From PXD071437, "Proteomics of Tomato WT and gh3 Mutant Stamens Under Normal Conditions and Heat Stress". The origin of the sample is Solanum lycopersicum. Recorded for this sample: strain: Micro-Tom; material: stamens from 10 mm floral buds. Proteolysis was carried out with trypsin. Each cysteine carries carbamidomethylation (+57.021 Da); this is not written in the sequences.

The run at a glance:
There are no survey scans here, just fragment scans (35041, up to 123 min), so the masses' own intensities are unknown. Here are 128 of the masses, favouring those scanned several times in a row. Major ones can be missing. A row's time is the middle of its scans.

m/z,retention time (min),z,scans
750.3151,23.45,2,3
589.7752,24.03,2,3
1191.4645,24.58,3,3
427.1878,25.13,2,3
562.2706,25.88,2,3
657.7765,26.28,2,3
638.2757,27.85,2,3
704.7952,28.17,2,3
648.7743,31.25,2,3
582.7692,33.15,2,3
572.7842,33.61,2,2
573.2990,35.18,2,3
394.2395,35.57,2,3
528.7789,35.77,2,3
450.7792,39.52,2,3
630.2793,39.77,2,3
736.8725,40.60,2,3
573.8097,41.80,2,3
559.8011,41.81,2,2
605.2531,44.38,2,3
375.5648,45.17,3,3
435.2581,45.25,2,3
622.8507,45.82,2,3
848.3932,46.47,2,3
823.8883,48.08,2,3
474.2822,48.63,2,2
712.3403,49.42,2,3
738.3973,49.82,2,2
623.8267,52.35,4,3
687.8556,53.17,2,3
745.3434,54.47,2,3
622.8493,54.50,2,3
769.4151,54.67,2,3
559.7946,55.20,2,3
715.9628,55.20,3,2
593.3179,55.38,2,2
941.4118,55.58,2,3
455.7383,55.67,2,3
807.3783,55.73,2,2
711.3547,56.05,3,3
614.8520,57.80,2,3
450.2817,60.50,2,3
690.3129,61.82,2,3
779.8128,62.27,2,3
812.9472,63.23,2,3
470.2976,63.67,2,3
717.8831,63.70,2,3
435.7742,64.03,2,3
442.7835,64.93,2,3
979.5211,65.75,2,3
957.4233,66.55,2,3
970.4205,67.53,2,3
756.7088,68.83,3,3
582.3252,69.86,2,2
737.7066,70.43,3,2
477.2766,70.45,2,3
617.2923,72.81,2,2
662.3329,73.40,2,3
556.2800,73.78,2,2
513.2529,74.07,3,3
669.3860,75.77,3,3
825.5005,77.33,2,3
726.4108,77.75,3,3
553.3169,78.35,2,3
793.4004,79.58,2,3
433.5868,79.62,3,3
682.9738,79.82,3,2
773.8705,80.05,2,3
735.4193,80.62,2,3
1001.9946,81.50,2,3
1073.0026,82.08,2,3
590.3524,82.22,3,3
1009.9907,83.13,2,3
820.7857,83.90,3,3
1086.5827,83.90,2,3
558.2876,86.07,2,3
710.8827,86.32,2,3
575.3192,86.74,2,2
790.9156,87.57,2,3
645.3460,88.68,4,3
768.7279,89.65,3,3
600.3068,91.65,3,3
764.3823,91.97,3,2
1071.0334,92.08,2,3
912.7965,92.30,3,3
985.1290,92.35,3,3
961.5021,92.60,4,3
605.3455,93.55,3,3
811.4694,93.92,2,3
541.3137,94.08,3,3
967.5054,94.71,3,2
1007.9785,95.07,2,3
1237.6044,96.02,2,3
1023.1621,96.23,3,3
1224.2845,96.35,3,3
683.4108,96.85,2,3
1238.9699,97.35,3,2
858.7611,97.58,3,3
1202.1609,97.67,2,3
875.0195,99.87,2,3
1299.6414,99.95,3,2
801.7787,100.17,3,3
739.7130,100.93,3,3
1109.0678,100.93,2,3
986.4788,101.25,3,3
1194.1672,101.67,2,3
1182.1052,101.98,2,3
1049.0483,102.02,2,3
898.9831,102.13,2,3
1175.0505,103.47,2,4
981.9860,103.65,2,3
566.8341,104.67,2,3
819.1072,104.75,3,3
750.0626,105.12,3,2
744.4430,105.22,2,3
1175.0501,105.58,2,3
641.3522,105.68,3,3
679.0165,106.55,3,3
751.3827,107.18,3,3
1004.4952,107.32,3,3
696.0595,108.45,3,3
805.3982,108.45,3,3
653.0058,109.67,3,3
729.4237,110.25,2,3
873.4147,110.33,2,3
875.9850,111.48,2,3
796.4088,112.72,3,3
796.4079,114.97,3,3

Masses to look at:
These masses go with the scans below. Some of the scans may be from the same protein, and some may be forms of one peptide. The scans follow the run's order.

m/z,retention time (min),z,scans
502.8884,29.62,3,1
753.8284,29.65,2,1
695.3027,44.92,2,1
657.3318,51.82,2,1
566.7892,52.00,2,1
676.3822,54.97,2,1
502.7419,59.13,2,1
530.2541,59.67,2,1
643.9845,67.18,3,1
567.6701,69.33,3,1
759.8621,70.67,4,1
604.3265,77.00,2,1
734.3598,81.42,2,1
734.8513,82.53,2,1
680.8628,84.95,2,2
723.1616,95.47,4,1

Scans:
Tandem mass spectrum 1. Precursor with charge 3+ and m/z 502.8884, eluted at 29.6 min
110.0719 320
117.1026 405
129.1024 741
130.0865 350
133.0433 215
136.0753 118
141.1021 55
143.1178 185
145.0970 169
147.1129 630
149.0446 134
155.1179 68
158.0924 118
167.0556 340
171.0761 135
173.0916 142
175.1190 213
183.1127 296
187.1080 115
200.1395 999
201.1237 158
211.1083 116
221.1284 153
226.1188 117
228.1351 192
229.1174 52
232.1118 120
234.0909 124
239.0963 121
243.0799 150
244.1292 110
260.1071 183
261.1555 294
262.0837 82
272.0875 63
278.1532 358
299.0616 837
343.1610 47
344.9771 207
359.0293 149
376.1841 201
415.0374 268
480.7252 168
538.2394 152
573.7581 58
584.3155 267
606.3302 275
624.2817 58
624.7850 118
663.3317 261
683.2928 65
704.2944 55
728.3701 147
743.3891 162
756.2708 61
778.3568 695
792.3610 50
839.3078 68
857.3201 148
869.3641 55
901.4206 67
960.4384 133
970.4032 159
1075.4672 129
Proposed peptide: VCTADGCHGSAIMK
Reliability: 0.99
Source protein: Uncharacterized protein (LOC101244074, A0A3Q7H3L3)
Assigned peaks: 110.0719: H immonium | 129.1024: y1-H2O | 130.0865: y1-NH3 | 133.0433: C(cam) immonium | 147.1129: y1 | 232.1118: a2 | 260.1071: b2 | 278.1532: y2 | 480.7252: y9²⁺ | 538.2394: y10²⁺ | 573.7581: y11²⁺ | 606.3302: y6 | 624.2817: y12²⁺ | 704.2944: y13²⁺ | 743.3891: y7 | 960.4384: y9 | 1075.4672: y10

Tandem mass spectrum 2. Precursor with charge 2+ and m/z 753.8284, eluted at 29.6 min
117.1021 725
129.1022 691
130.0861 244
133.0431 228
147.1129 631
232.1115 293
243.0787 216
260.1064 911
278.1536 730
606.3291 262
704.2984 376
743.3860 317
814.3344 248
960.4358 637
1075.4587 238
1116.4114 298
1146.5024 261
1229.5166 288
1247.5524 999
Same neutral mass as scan 1, at another charge and at about the same time. Shared peaks include that scan's b2, y1, y2, y6, y7, y9, y10 and y13²⁺.
Proposed peptide: VCTADGCHGSAIMK
Reliability: 0.99
Source protein: Uncharacterized protein (LOC101244074, A0A3Q7H3L3)
Assigned peaks: 129.1022: y1-H2O | 130.0861: y1-NH3 | 133.0431: C(cam) immonium | 147.1129: y1 | 232.1115: a2 | 260.1064: b2 | 278.1536: y2 | 606.3291: y6 | 704.2984: y13²⁺ | 743.3860: y7 | 960.4358: y9 | 1075.4587: y10 | 1116.4114: b11 | 1146.5024: y11 | 1229.5166: b12 | 1247.5524: y12

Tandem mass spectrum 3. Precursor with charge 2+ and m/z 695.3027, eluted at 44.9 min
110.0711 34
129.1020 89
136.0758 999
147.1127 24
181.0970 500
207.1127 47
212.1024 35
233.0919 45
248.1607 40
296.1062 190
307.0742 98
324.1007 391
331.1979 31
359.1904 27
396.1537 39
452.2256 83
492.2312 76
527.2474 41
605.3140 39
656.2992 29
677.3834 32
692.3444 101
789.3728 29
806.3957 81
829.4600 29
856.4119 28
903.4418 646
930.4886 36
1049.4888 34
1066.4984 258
Proposed peptide: YCYPNSLDETK
Reliability: 0.99
Source protein: Uncharacterized protein (LOC101244074, A0A3Q7H3L3)
Assigned peaks: 129.1020: y1-H2O | 136.0758: Y immonium | 147.1127: y1 | 212.1024: int. PN | 248.1607: y2 | 296.1062: a2 | 324.1007: b2 | 359.1904: y3-H2O | 452.2256: y8²⁺ | 492.2312: y4 | 527.2474: int. PNSLD | 605.3140: y5 | 692.3444: y6 | 789.3728: y7-NH3 | 806.3957: y7 | 903.4418: y8 | 1049.4888: y9-NH3 | 1066.4984: y9

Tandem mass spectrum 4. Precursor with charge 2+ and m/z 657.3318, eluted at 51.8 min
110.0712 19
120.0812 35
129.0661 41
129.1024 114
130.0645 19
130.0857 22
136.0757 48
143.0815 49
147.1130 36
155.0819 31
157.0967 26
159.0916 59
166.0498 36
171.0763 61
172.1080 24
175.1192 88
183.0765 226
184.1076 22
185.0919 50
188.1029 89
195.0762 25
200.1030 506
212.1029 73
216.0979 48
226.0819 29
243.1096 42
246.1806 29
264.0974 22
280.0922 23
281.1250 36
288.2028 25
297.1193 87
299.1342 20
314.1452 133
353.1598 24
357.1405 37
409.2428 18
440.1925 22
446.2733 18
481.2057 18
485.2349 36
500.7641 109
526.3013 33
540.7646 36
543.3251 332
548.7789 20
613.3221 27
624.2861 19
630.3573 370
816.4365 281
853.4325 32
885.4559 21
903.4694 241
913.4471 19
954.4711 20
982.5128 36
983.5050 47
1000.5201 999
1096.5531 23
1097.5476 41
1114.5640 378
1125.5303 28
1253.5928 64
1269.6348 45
Proposed peptide: AQNPSWSPSAIR
Reliability: 0.99
Source protein: Uncharacterized protein (LOC101244074, A0A3Q7H3L3)
Assigned peaks: 157.0967: int. PS-CO | 159.0916: W immonium | 172.1080: a2 | 175.1192: y1 | 183.0765: b2-NH3 | 184.1076: int. NP-CO | 185.0919: int. PS | 200.1030: b2 | 212.1029: int. NP | 243.1096: int. QN | 281.1250: int. NPS-H2O | 288.2028: y2 | 297.1193: b3-NH3 | 299.1342: int. NPS | 314.1452: b3 | 446.2733: y4 | 481.2057: b5-NH3 | 500.7641: y9²⁺ | 526.3013: y5-NH3 | 543.3251: y5 | 548.7789: y10-H2O²⁺ | 630.3573: y6 | 816.4365: y7 | 885.4559: y8-H2O | 903.4694: y8 | 982.5128: y9-H2O | 1000.5201: y9 | 1096.5531: y10-H2O | 1097.5476: y10-NH3 | 1114.5640: y10

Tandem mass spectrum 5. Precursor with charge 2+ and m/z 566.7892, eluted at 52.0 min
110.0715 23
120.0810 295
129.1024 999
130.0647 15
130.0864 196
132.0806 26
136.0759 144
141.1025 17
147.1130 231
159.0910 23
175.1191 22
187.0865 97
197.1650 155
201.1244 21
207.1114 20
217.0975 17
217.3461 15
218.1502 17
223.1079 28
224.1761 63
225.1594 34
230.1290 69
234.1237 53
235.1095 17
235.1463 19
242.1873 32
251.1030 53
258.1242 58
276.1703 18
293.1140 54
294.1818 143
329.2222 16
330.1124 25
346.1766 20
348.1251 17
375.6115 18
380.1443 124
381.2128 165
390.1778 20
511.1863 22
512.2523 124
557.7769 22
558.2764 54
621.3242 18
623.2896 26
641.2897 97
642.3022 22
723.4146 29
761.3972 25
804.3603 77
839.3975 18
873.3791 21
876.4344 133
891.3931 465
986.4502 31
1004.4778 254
Proposed peptide: KLSYEMSFK
Reliability: 0.99
Source protein: Uncharacterized protein (LOC101244074, A0A3Q7H3L3)
Assigned peaks: 120.0810: F immonium | 129.1024: y1-H2O | 130.0864: y1-NH3 | 136.0759: Y immonium | 147.1130: y1 | 201.1244: int. LS | 207.1114: int. SF-CO | 217.0975: int. SF-H2O | 223.1079: int. SY-CO | 224.1761: b2-H2O | 225.1594: b2-NH3 | 235.1095: int. SF | 242.1873: b2 | 251.1030: int. SY | 276.1703: y2-H2O | 293.1140: int. YE | 294.1818: y2 | 329.2222: b3 | 330.1124: int. EMS-H2O | 348.1251: int. EMS | 380.1443: int. SYE | 381.2128: y3 | 511.1863: int. SYEM | 512.2523: y4 | 558.2764: precursor-NH3²⁺ | 621.3242: b5 | 623.2896: y5-H2O | 804.3603: y6 | 839.3975: b7 | 873.3791: y7-H2O | 891.3931: y7 | 1004.4778: y8

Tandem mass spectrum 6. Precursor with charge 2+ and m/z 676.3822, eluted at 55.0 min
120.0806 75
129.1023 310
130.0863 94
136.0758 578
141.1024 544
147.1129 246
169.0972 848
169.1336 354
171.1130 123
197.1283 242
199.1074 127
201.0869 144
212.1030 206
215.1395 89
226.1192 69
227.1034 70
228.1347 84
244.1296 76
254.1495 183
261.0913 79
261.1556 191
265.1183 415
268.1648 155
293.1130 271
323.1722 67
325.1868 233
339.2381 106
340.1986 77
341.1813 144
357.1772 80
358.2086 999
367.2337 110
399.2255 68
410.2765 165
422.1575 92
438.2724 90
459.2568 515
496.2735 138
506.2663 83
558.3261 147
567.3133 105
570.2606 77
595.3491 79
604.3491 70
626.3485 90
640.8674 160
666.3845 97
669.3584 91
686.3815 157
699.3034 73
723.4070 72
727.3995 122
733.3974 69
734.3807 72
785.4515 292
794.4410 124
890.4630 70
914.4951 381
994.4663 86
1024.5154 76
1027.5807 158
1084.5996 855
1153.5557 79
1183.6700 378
Proposed peptide: APVGLEVQVTPNK
Reliability: 0.99
Source protein: Uncharacterized protein (LOC101244074, A0A3Q7H3L3)
Assigned peaks: 129.1023: y1-H2O | 130.0863: y1-NH3 | 141.1024: a2 | 147.1129: y1 | 169.0972: b2 | 169.1336: int. PV-CO | 171.1130: int. GL | 197.1283: int. PV | 199.1074: int. TP | 212.1030: int. PN | 228.1347: int. VQ | 244.1296: y2-NH3 | 254.1495: int. PVG | 261.1556: y2 | 268.1648: b3 | 325.1868: b4 | 340.1986: y3-H2O | 341.1813: y3-NH3 | 357.1772: int. EVQ | 358.2086: y3 | 367.2337: int. PVGL | 399.2255: int. VGLE | 410.2765: a5 | 438.2724: b5 | 459.2568: y4 | 496.2735: int. PVGLE | 558.3261: y5 | 567.3133: b6 | 595.3491: int. PVGLEV | 640.8674: y12²⁺ | 666.3845: b7 | 669.3584: y6-NH3 | 686.3815: y6 | 785.4515: y7 | 794.4410: b8 | 914.4951: y8 | 1027.5807: y9 | 1084.5996: y10 | 1183.6700: y11

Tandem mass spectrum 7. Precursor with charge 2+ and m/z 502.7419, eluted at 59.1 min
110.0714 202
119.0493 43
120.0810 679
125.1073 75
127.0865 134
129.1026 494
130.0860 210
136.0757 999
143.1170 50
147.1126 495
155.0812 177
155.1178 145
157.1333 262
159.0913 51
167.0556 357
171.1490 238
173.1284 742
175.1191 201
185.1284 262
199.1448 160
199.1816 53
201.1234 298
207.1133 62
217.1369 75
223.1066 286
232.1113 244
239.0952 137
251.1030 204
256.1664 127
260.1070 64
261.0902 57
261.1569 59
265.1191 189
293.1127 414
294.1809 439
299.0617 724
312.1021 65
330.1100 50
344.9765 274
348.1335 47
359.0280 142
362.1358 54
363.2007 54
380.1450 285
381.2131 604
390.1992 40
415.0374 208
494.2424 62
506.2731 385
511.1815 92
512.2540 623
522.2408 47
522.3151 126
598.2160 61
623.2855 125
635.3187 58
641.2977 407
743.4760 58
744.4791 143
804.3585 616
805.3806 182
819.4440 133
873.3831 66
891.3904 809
Relative to scan 5, this peptide measures about 128.09 Da lighter. Recurring here: scan 5's y1, y2, y3, y4, y6 and y7. Shifted by that mass: that scan's b3 to 201.1234 (b2 here).
Proposed peptide: LSYEMSFK
Reliability: 0.99
Source protein: Uncharacterized protein (LOC101244074, A0A3Q7H3L3)
Assigned peaks: 120.0810: F immonium | 129.1026: y1-H2O | 130.0860: y1-NH3 | 136.0757: Y immonium | 147.1126: y1 | 173.1284: a2 | 201.1234: b2 | 223.1066: int. SY-CO | 251.1030: int. SY | 261.0902: int. EM | 265.1191: int. YE-CO | 293.1127: int. YE | 294.1809: y2 | 362.1358: int. SYE-H2O | 363.2007: y3-H2O | 380.1450: int. SYE | 381.2131: y3 | 494.2424: y4-H2O | 511.1815: int. SYEM | 512.2540: y4 | 623.2855: y5-H2O | 641.2977: y5 | 804.3585: y6 | 873.3831: y7-H2O | 891.3904: y7

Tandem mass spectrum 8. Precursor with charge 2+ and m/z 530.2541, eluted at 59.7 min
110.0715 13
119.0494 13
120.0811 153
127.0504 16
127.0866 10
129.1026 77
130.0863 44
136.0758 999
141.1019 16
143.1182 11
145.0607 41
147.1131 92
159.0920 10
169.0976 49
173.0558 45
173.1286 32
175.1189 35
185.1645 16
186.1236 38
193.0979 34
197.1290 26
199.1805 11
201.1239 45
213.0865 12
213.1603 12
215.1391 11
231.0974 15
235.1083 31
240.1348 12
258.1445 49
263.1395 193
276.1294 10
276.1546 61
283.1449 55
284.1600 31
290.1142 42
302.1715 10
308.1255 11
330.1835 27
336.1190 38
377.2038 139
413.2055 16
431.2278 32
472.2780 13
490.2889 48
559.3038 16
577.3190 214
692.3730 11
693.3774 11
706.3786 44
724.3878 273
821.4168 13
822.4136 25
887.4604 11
Proposed peptide: DGYFSLTEK
Reliability: 0.99
Source protein: Uncharacterized protein (LOC101244074, A0A3Q7H3L3)
Assigned peaks: 120.0811: F immonium | 129.1026: y1-H2O | 130.0863: y1-NH3 | 136.0758: Y immonium | 145.0607: a2 | 147.1131: y1 | 173.0558: b2 | 173.1286: int. SL-CO | 197.1290: int. LT-H2O | 201.1239: int. SL | 213.0865: int. TE-H2O | 215.1391: int. LT | 231.0974: int. TE | 235.1083: int. FS | 258.1445: y2-H2O | 276.1546: y2 | 284.1600: int. SLT-H2O | 302.1715: int. SLT | 308.1255: a3 | 336.1190: b3 | 377.2038: y3 | 472.2780: y4-H2O | 490.2889: y4 | 559.3038: y5-H2O | 577.3190: y5 | 706.3786: y6-H2O | 724.3878: y6

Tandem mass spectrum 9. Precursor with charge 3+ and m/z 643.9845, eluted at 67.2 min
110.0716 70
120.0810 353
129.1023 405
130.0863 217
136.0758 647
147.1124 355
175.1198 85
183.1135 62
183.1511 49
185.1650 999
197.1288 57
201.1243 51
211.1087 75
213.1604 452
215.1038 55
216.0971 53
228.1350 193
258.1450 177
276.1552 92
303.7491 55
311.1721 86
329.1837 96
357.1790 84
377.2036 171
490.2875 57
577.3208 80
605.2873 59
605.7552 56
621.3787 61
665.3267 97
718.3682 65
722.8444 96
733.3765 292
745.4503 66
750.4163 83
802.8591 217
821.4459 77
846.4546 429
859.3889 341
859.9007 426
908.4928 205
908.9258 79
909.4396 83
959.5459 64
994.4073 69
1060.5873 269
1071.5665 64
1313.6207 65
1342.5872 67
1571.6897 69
Against scan 8, the neutral mass is about 870.44 Da heavier. Shared peaks include scan 8's y1, y2, y3, y4 and y5.
Proposed peptide: IVLCDNRDGYFSLTEK
Reliability: 0.99
Source protein: Uncharacterized protein (LOC101244074, A0A3Q7H3L3)
Assigned peaks: 120.0810: F immonium | 129.1023: y1-H2O | 130.0863: y1-NH3 | 136.0758: Y immonium | 147.1124: y1 | 183.1135: int. SL-H2O | 185.1650: a2 | 201.1243: int. SL | 213.1604: b2 | 258.1450: y2-H2O | 276.1552: y2 | 377.2036: y3 | 490.2875: y4 | 577.3208: y5 | 665.3267: y11²⁺ | 722.8444: y12²⁺ | 802.8591: y13²⁺ | 859.3889: y14²⁺ | 908.9258: y15²⁺

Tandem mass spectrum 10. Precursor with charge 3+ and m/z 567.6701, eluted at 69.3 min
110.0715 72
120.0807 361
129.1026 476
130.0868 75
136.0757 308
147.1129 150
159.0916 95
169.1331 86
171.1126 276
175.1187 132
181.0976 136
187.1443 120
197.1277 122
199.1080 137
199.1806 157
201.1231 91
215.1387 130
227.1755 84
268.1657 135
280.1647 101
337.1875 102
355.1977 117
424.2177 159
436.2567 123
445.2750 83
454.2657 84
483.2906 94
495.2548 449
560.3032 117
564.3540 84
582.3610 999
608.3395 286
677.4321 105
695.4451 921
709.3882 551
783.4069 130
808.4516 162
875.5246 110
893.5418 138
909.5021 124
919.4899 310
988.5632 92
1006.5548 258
Proposed peptide: KPVASVLPTVTIANYK
Reliability: 0.99
Source protein: Uncharacterized protein (LOC101244074, A0A3Q7H3L3)
Assigned peaks: 129.1026: y1-H2O | 130.0868: y1-NH3 | 136.0757: Y immonium | 147.1129: y1 | 169.1331: int. PV-CO | 171.1126: int. VA | 181.0976: int. PT-H2O | 187.1443: int. TI-CO | 197.1277: int. PV | 199.1080: int. PT | 201.1231: int. TV | 215.1387: int. TI | 268.1657: int. PVA | 355.1977: y6²⁺ | 424.2177: y3 | 454.2657: int. PVASV | 483.2906: b5 | 495.2548: y4 | 564.3540: b6-H2O | 582.3610: b6 | 608.3395: y5 | 677.4321: b7-H2O | 695.4451: b7 | 709.3882: y6 | 808.4516: y7 | 875.5246: b9-H2O | 893.5418: b9 | 909.5021: y8 | 1006.5548: y9

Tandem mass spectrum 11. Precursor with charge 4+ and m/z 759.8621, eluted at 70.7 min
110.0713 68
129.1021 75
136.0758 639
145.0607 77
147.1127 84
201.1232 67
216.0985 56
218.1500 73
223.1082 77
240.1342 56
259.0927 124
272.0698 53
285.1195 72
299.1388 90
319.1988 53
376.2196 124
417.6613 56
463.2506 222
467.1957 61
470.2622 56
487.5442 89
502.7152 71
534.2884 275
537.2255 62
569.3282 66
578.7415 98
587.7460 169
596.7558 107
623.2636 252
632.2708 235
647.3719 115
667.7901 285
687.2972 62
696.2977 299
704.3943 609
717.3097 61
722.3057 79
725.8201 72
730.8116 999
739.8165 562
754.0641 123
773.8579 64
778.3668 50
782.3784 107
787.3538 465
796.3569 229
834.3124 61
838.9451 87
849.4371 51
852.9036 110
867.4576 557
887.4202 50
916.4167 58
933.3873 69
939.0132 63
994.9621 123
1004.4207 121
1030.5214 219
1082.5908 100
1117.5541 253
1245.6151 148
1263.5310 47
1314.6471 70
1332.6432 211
Proposed peptide: DDNGHGTHVASTAAGSLISGASYYGLASGTAK
Reliability: 0.99
Source protein: Uncharacterized protein (LOC101244074, A0A3Q7H3L3)
Assigned peaks: 110.0713: H immonium | 129.1021: y1-H2O | 136.0758: Y immonium | 145.0607: int. GS | 147.1127: y1 | 201.1232: y2-NH3 | 216.0985: int. AGS | 218.1500: y2 | 319.1988: y3 | 376.2196: y4 | 417.6613: b8²⁺ | 463.2506: y5 | 467.1957: b9²⁺ | 502.7152: b10²⁺ | 534.2884: y6 | 537.2255: b11-H2O²⁺ | 587.7460: b12-H2O²⁺ | 596.7558: b12²⁺ | 623.2636: b13-H2O²⁺ | 632.2708: b13²⁺ | 647.3719: y7 | 667.7901: b14²⁺ | 687.2972: b15-H2O²⁺ | 696.2977: b15²⁺ | 704.3943: y8 | 730.8116: b16-H2O²⁺ | 739.8165: b16²⁺ | 787.3538: b17-H2O²⁺ | 796.3569: b17²⁺ | 834.3124: b8 | 852.9036: b18²⁺ | 867.4576: y9 | 887.4202: b19-H2O²⁺ | 916.4167: b20-NH3²⁺ | 933.3873: b9 | 994.9621: b22-H2O²⁺ | 1004.4207: b10 | 1030.5214: y10 | 1117.5541: y11 | 1245.6151: y13 | 1263.5310: b13 | 1314.6471: y14-H2O | 1332.6432: y14

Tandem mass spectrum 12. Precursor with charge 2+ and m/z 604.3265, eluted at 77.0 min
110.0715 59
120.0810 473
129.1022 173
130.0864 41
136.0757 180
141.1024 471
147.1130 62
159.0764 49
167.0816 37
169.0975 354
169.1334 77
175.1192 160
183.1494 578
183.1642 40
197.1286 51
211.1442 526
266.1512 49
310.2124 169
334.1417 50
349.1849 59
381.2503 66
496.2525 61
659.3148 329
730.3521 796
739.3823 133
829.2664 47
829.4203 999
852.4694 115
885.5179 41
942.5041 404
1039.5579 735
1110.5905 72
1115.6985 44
Proposed peptide: PAPLVAYFSSR
Reliability: 0.99
Source protein: Uncharacterized protein (LOC101244074, A0A3Q7H3L3)
Assigned peaks: 120.0810: F immonium | 136.0757: Y immonium | 141.1024: a2 | 169.0975: b2 | 175.1192: y1 | 183.1494: int. PL-CO | 211.1442: int. PL | 266.1512: b3 | 310.2124: int. PLV | 349.1849: y3 | 381.2503: int. APLV | 496.2525: y4 | 659.3148: y5 | 730.3521: y6 | 829.4203: y7 | 942.5041: y8 | 1039.5579: y9 | 1110.5905: y10

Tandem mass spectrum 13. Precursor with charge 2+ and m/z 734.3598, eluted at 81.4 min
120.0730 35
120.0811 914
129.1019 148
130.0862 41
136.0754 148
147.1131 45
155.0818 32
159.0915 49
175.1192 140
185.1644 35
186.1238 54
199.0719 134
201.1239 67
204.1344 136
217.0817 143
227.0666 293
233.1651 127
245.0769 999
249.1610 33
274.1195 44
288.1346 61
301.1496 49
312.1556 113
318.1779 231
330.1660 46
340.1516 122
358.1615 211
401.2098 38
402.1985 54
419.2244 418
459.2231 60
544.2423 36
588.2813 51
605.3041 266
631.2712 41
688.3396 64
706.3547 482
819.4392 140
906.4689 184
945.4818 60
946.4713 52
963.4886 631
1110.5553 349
Proposed peptide: EDLFGSITWTNGK
Reliability: 0.99
Source protein: Uncharacterized protein (LOC101244074, A0A3Q7H3L3)
Assigned peaks: 120.0811: F immonium | 129.1019: y1-H2O | 130.0862: y1-NH3 | 147.1131: y1 | 159.0915: W immonium | 186.1238: y2-H2O | 201.1239: int. SI | 204.1344: y2 | 217.0817: a2 | 227.0666: b2-H2O | 245.0769: b2 | 288.1346: int. TW | 301.1496: y3-NH3 | 318.1779: y3 | 330.1660: a3 | 340.1516: b3-H2O | 358.1615: b3 | 402.1985: y4-NH3 | 419.2244: y4 | 544.2423: b5-H2O | 588.2813: y5-NH3 | 605.3041: y5 | 631.2712: b6-H2O | 688.3396: y6-H2O | 706.3547: y6 | 819.4392: y7 | 906.4689: y8 | 945.4818: y9-H2O | 946.4713: y9-NH3 | 963.4886: y9 | 1110.5553: y10

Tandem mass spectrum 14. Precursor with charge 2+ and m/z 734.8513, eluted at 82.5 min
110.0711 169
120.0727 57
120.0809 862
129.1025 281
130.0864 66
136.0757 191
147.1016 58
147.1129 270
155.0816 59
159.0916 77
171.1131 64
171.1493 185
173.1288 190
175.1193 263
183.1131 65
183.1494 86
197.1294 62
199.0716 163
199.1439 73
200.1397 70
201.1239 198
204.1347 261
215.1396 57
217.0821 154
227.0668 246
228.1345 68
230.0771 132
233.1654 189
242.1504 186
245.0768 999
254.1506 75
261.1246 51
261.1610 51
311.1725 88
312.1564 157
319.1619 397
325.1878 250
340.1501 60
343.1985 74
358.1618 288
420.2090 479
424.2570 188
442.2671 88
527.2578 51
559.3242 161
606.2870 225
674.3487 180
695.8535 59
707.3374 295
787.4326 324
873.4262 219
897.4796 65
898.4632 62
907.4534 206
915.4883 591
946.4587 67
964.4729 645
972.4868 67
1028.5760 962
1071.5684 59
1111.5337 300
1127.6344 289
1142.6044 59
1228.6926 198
Relative to scan 13, the neutral mass is about 0.98 Da heavier. Recurring here: that scan's b2, b3, y1 and y2. Shifted by that mass: that scan's y3 to 319.1619, y4 to 420.2090, y5 to 606.2870, y6 to 707.3374, y8 to 907.4534.
Proposed peptide: EDLFGSITWTN[+0.9840]GK
Reliability: 0.99
Source protein: Uncharacterized protein (LOC101244074, A0A3Q7H3L3)
Assigned peaks: 120.0809: F immonium | 129.1025: y1-H2O | 130.0864: y1-NH3 | 147.1129: y1 | 159.0916: W immonium | 173.1288: int. SI-CO | 183.1131: int. SI-H2O | 197.1294: int. IT-H2O | 201.1239: int. SI | 204.1347: y2 | 215.1396: int. IT | 217.0821: a2 | 227.0668: b2-H2O | 233.1654: int. LF-CO | 245.0768: b2 | 261.1610: int. LF | 319.1619: y3 | 340.1501: b3-H2O | 358.1618: b3 | 420.2090: y4 | 606.2870: y5 | 707.3374: y6 | 907.4534: y8 | 946.4587: y9-H2O | 964.4729: y9 | 1111.5337: y10

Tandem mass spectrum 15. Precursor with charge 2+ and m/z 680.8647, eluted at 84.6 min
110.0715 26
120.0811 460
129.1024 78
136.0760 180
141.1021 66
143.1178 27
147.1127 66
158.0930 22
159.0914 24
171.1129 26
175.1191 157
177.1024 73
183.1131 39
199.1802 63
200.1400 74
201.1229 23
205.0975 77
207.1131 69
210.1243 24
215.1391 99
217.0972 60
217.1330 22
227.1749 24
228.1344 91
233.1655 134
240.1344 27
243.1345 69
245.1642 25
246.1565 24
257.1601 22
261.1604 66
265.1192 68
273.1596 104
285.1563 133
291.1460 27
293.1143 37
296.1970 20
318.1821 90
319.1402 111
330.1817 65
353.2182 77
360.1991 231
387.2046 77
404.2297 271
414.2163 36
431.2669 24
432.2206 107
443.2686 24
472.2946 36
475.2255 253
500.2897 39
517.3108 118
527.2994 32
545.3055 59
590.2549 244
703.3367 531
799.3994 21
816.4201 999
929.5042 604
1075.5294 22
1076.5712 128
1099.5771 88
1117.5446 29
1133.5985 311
Proposed peptide: GGIGFILIDDNAR
Reliability: 0.99
Source protein: Uncharacterized protein (LOC101244074, A0A3Q7H3L3)
Assigned peaks: 120.0811: F immonium | 143.1178: int. GI-CO | 158.0930: y1-NH3 | 171.1129: int. GI | 175.1191: y1 | 177.1024: int. GF-CO | 199.1802: int. IL-CO | 200.1400: a3 | 205.0975: int. GF | 210.1243: b3-H2O | 227.1749: int. IL | 228.1344: b3 | 233.1655: int. FI-CO | 246.1565: y2 | 257.1601: a4 | 261.1604: int. FI | 285.1563: b4 | 318.1821: int. IGF | 360.1991: y3 | 404.2297: a5 | 414.2163: b5-H2O | 431.2669: int. IGFI | 432.2206: b5 | 475.2255: y4 | 517.3108: a6 | 527.2994: b6-H2O | 545.3055: b6 | 590.2549: y5 | 703.3367: y6 | 799.3994: y7-NH3 | 816.4201: y7 | 929.5042: y8 | 1076.5712: y9 | 1133.5985: y10

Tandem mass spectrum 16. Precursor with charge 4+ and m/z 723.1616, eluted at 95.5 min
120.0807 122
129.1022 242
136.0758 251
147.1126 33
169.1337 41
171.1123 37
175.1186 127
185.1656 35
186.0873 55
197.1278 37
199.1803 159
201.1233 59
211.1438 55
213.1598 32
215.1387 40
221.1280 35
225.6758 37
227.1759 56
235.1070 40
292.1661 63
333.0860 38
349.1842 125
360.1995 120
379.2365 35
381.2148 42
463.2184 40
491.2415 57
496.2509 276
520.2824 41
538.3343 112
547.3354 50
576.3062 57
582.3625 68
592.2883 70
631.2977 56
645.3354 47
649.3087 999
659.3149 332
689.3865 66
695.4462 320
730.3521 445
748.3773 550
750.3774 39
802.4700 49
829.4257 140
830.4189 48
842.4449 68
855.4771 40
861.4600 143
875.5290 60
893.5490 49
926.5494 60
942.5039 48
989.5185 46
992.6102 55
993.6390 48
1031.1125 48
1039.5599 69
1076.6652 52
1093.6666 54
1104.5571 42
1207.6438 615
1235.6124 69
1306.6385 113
Against scan 10, the neutral mass is about 1188.63 Da heavier. Recurring here: that scan's b6, b7 and b9.
Proposed peptide: KPVASVLPTVTIANYKPAPLVAYFSSR
Reliability: 0.99
Source protein: Uncharacterized protein (LOC101244074, A0A3Q7H3L3)
Assigned peaks: 120.0807: F immonium | 136.0758: Y immonium | 169.1337: int. PV-CO | 171.1123: int. VA | 175.1186: y1 | 185.1656: int. VL-CO | 186.0873: int. AN | 197.1278: int. PV | 201.1233: int. TV | 211.1438: int. LP | 213.1598: int. VL | 215.1387: int. TI | 235.1070: int. AY | 292.1661: int. YK | 349.1842: y3 | 379.2365: b4-NH3 | 496.2509: y4 | 520.2824: y9²⁺ | 538.3343: b11-H2O²⁺ | 547.3354: b11²⁺ | 582.3625: b6 | 659.3149: y5 | 695.4462: b7 | 730.3521: y6 | 829.4257: y7 | 842.4449: y15²⁺ | 875.5290: b9-H2O | 893.5490: b9 | 942.5039: y8 | 992.6102: b10 | 1031.1125: b20²⁺ | 1039.5599: y9 | 1093.6666: b11 | 1207.6438: y11
Further peaks fit a co-eluting peptide: LLGYELLTCDGALVGTMGQR/3 at m/z 723.03, with 227.1759: b2 | 360.1995: y3 | 491.2415: y4 | 576.3062: b5 | 592.2883: y5 | 649.3087: y6 | 689.3865: b6 | 748.3773: y7 | 802.4700: b7 | 861.4600: y8 | 989.5185: y10 | 1306.6385: b12

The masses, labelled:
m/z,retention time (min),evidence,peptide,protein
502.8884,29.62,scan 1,VCTADGCHGSAIMK,Uncharacterized protein (A0A3Q7H3L3)
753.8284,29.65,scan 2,VCTADGCHGSAIMK,Uncharacterized protein (A0A3Q7H3L3)
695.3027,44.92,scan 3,YCYPNSLDETK,Uncharacterized protein (A0A3Q7H3L3)
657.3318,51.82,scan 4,AQNPSWSPSAIR,Uncharacterized protein (A0A3Q7H3L3)
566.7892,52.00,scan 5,KLSYEMSFK,Uncharacterized protein (A0A3Q7H3L3)
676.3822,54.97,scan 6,APVGLEVQVTPNK,Uncharacterized protein (A0A3Q7H3L3)
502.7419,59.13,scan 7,LSYEMSFK,Uncharacterized protein (A0A3Q7H3L3)
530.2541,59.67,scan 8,DGYFSLTEK,Uncharacterized protein (A0A3Q7H3L3)
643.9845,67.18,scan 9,IVLCDNRDGYFSLTEK,Uncharacterized protein (A0A3Q7H3L3)
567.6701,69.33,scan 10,KPVASVLPTVTIANYK,Uncharacterized protein (A0A3Q7H3L3)
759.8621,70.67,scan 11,DDNGHGTHVASTAAGSLISGASYYGLASGTAK,Uncharacterized protein (A0A3Q7H3L3)
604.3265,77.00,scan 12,PAPLVAYFSSR,Uncharacterized protein (A0A3Q7H3L3)
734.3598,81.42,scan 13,EDLFGSITWTNGK,Uncharacterized protein (A0A3Q7H3L3)
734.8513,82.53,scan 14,EDLFGSITWTN[+0.9840]GK,Uncharacterized protein (A0A3Q7H3L3)
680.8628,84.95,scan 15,GGIGFILIDDNAR,Uncharacterized protein (A0A3Q7H3L3)
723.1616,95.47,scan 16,KPVASVLPTVTIANYKPAPLVAYFSSR,Uncharacterized protein (A0A3Q7H3L3)

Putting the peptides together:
- Scans 1, 2, 3, 4, 5, 6, 7, 8, 9, 10, 11, 12, 13, 14, 15 and 16: 14 peptides of Uncharacterized protein (LOC101244074, A0A3Q7H3L3). These scans cover residues 210-241, 254-267, 396-406, 411-426, 434-446, 477-503, 567-578, 709-721, 730-738 and 745-757 of its 783 residues.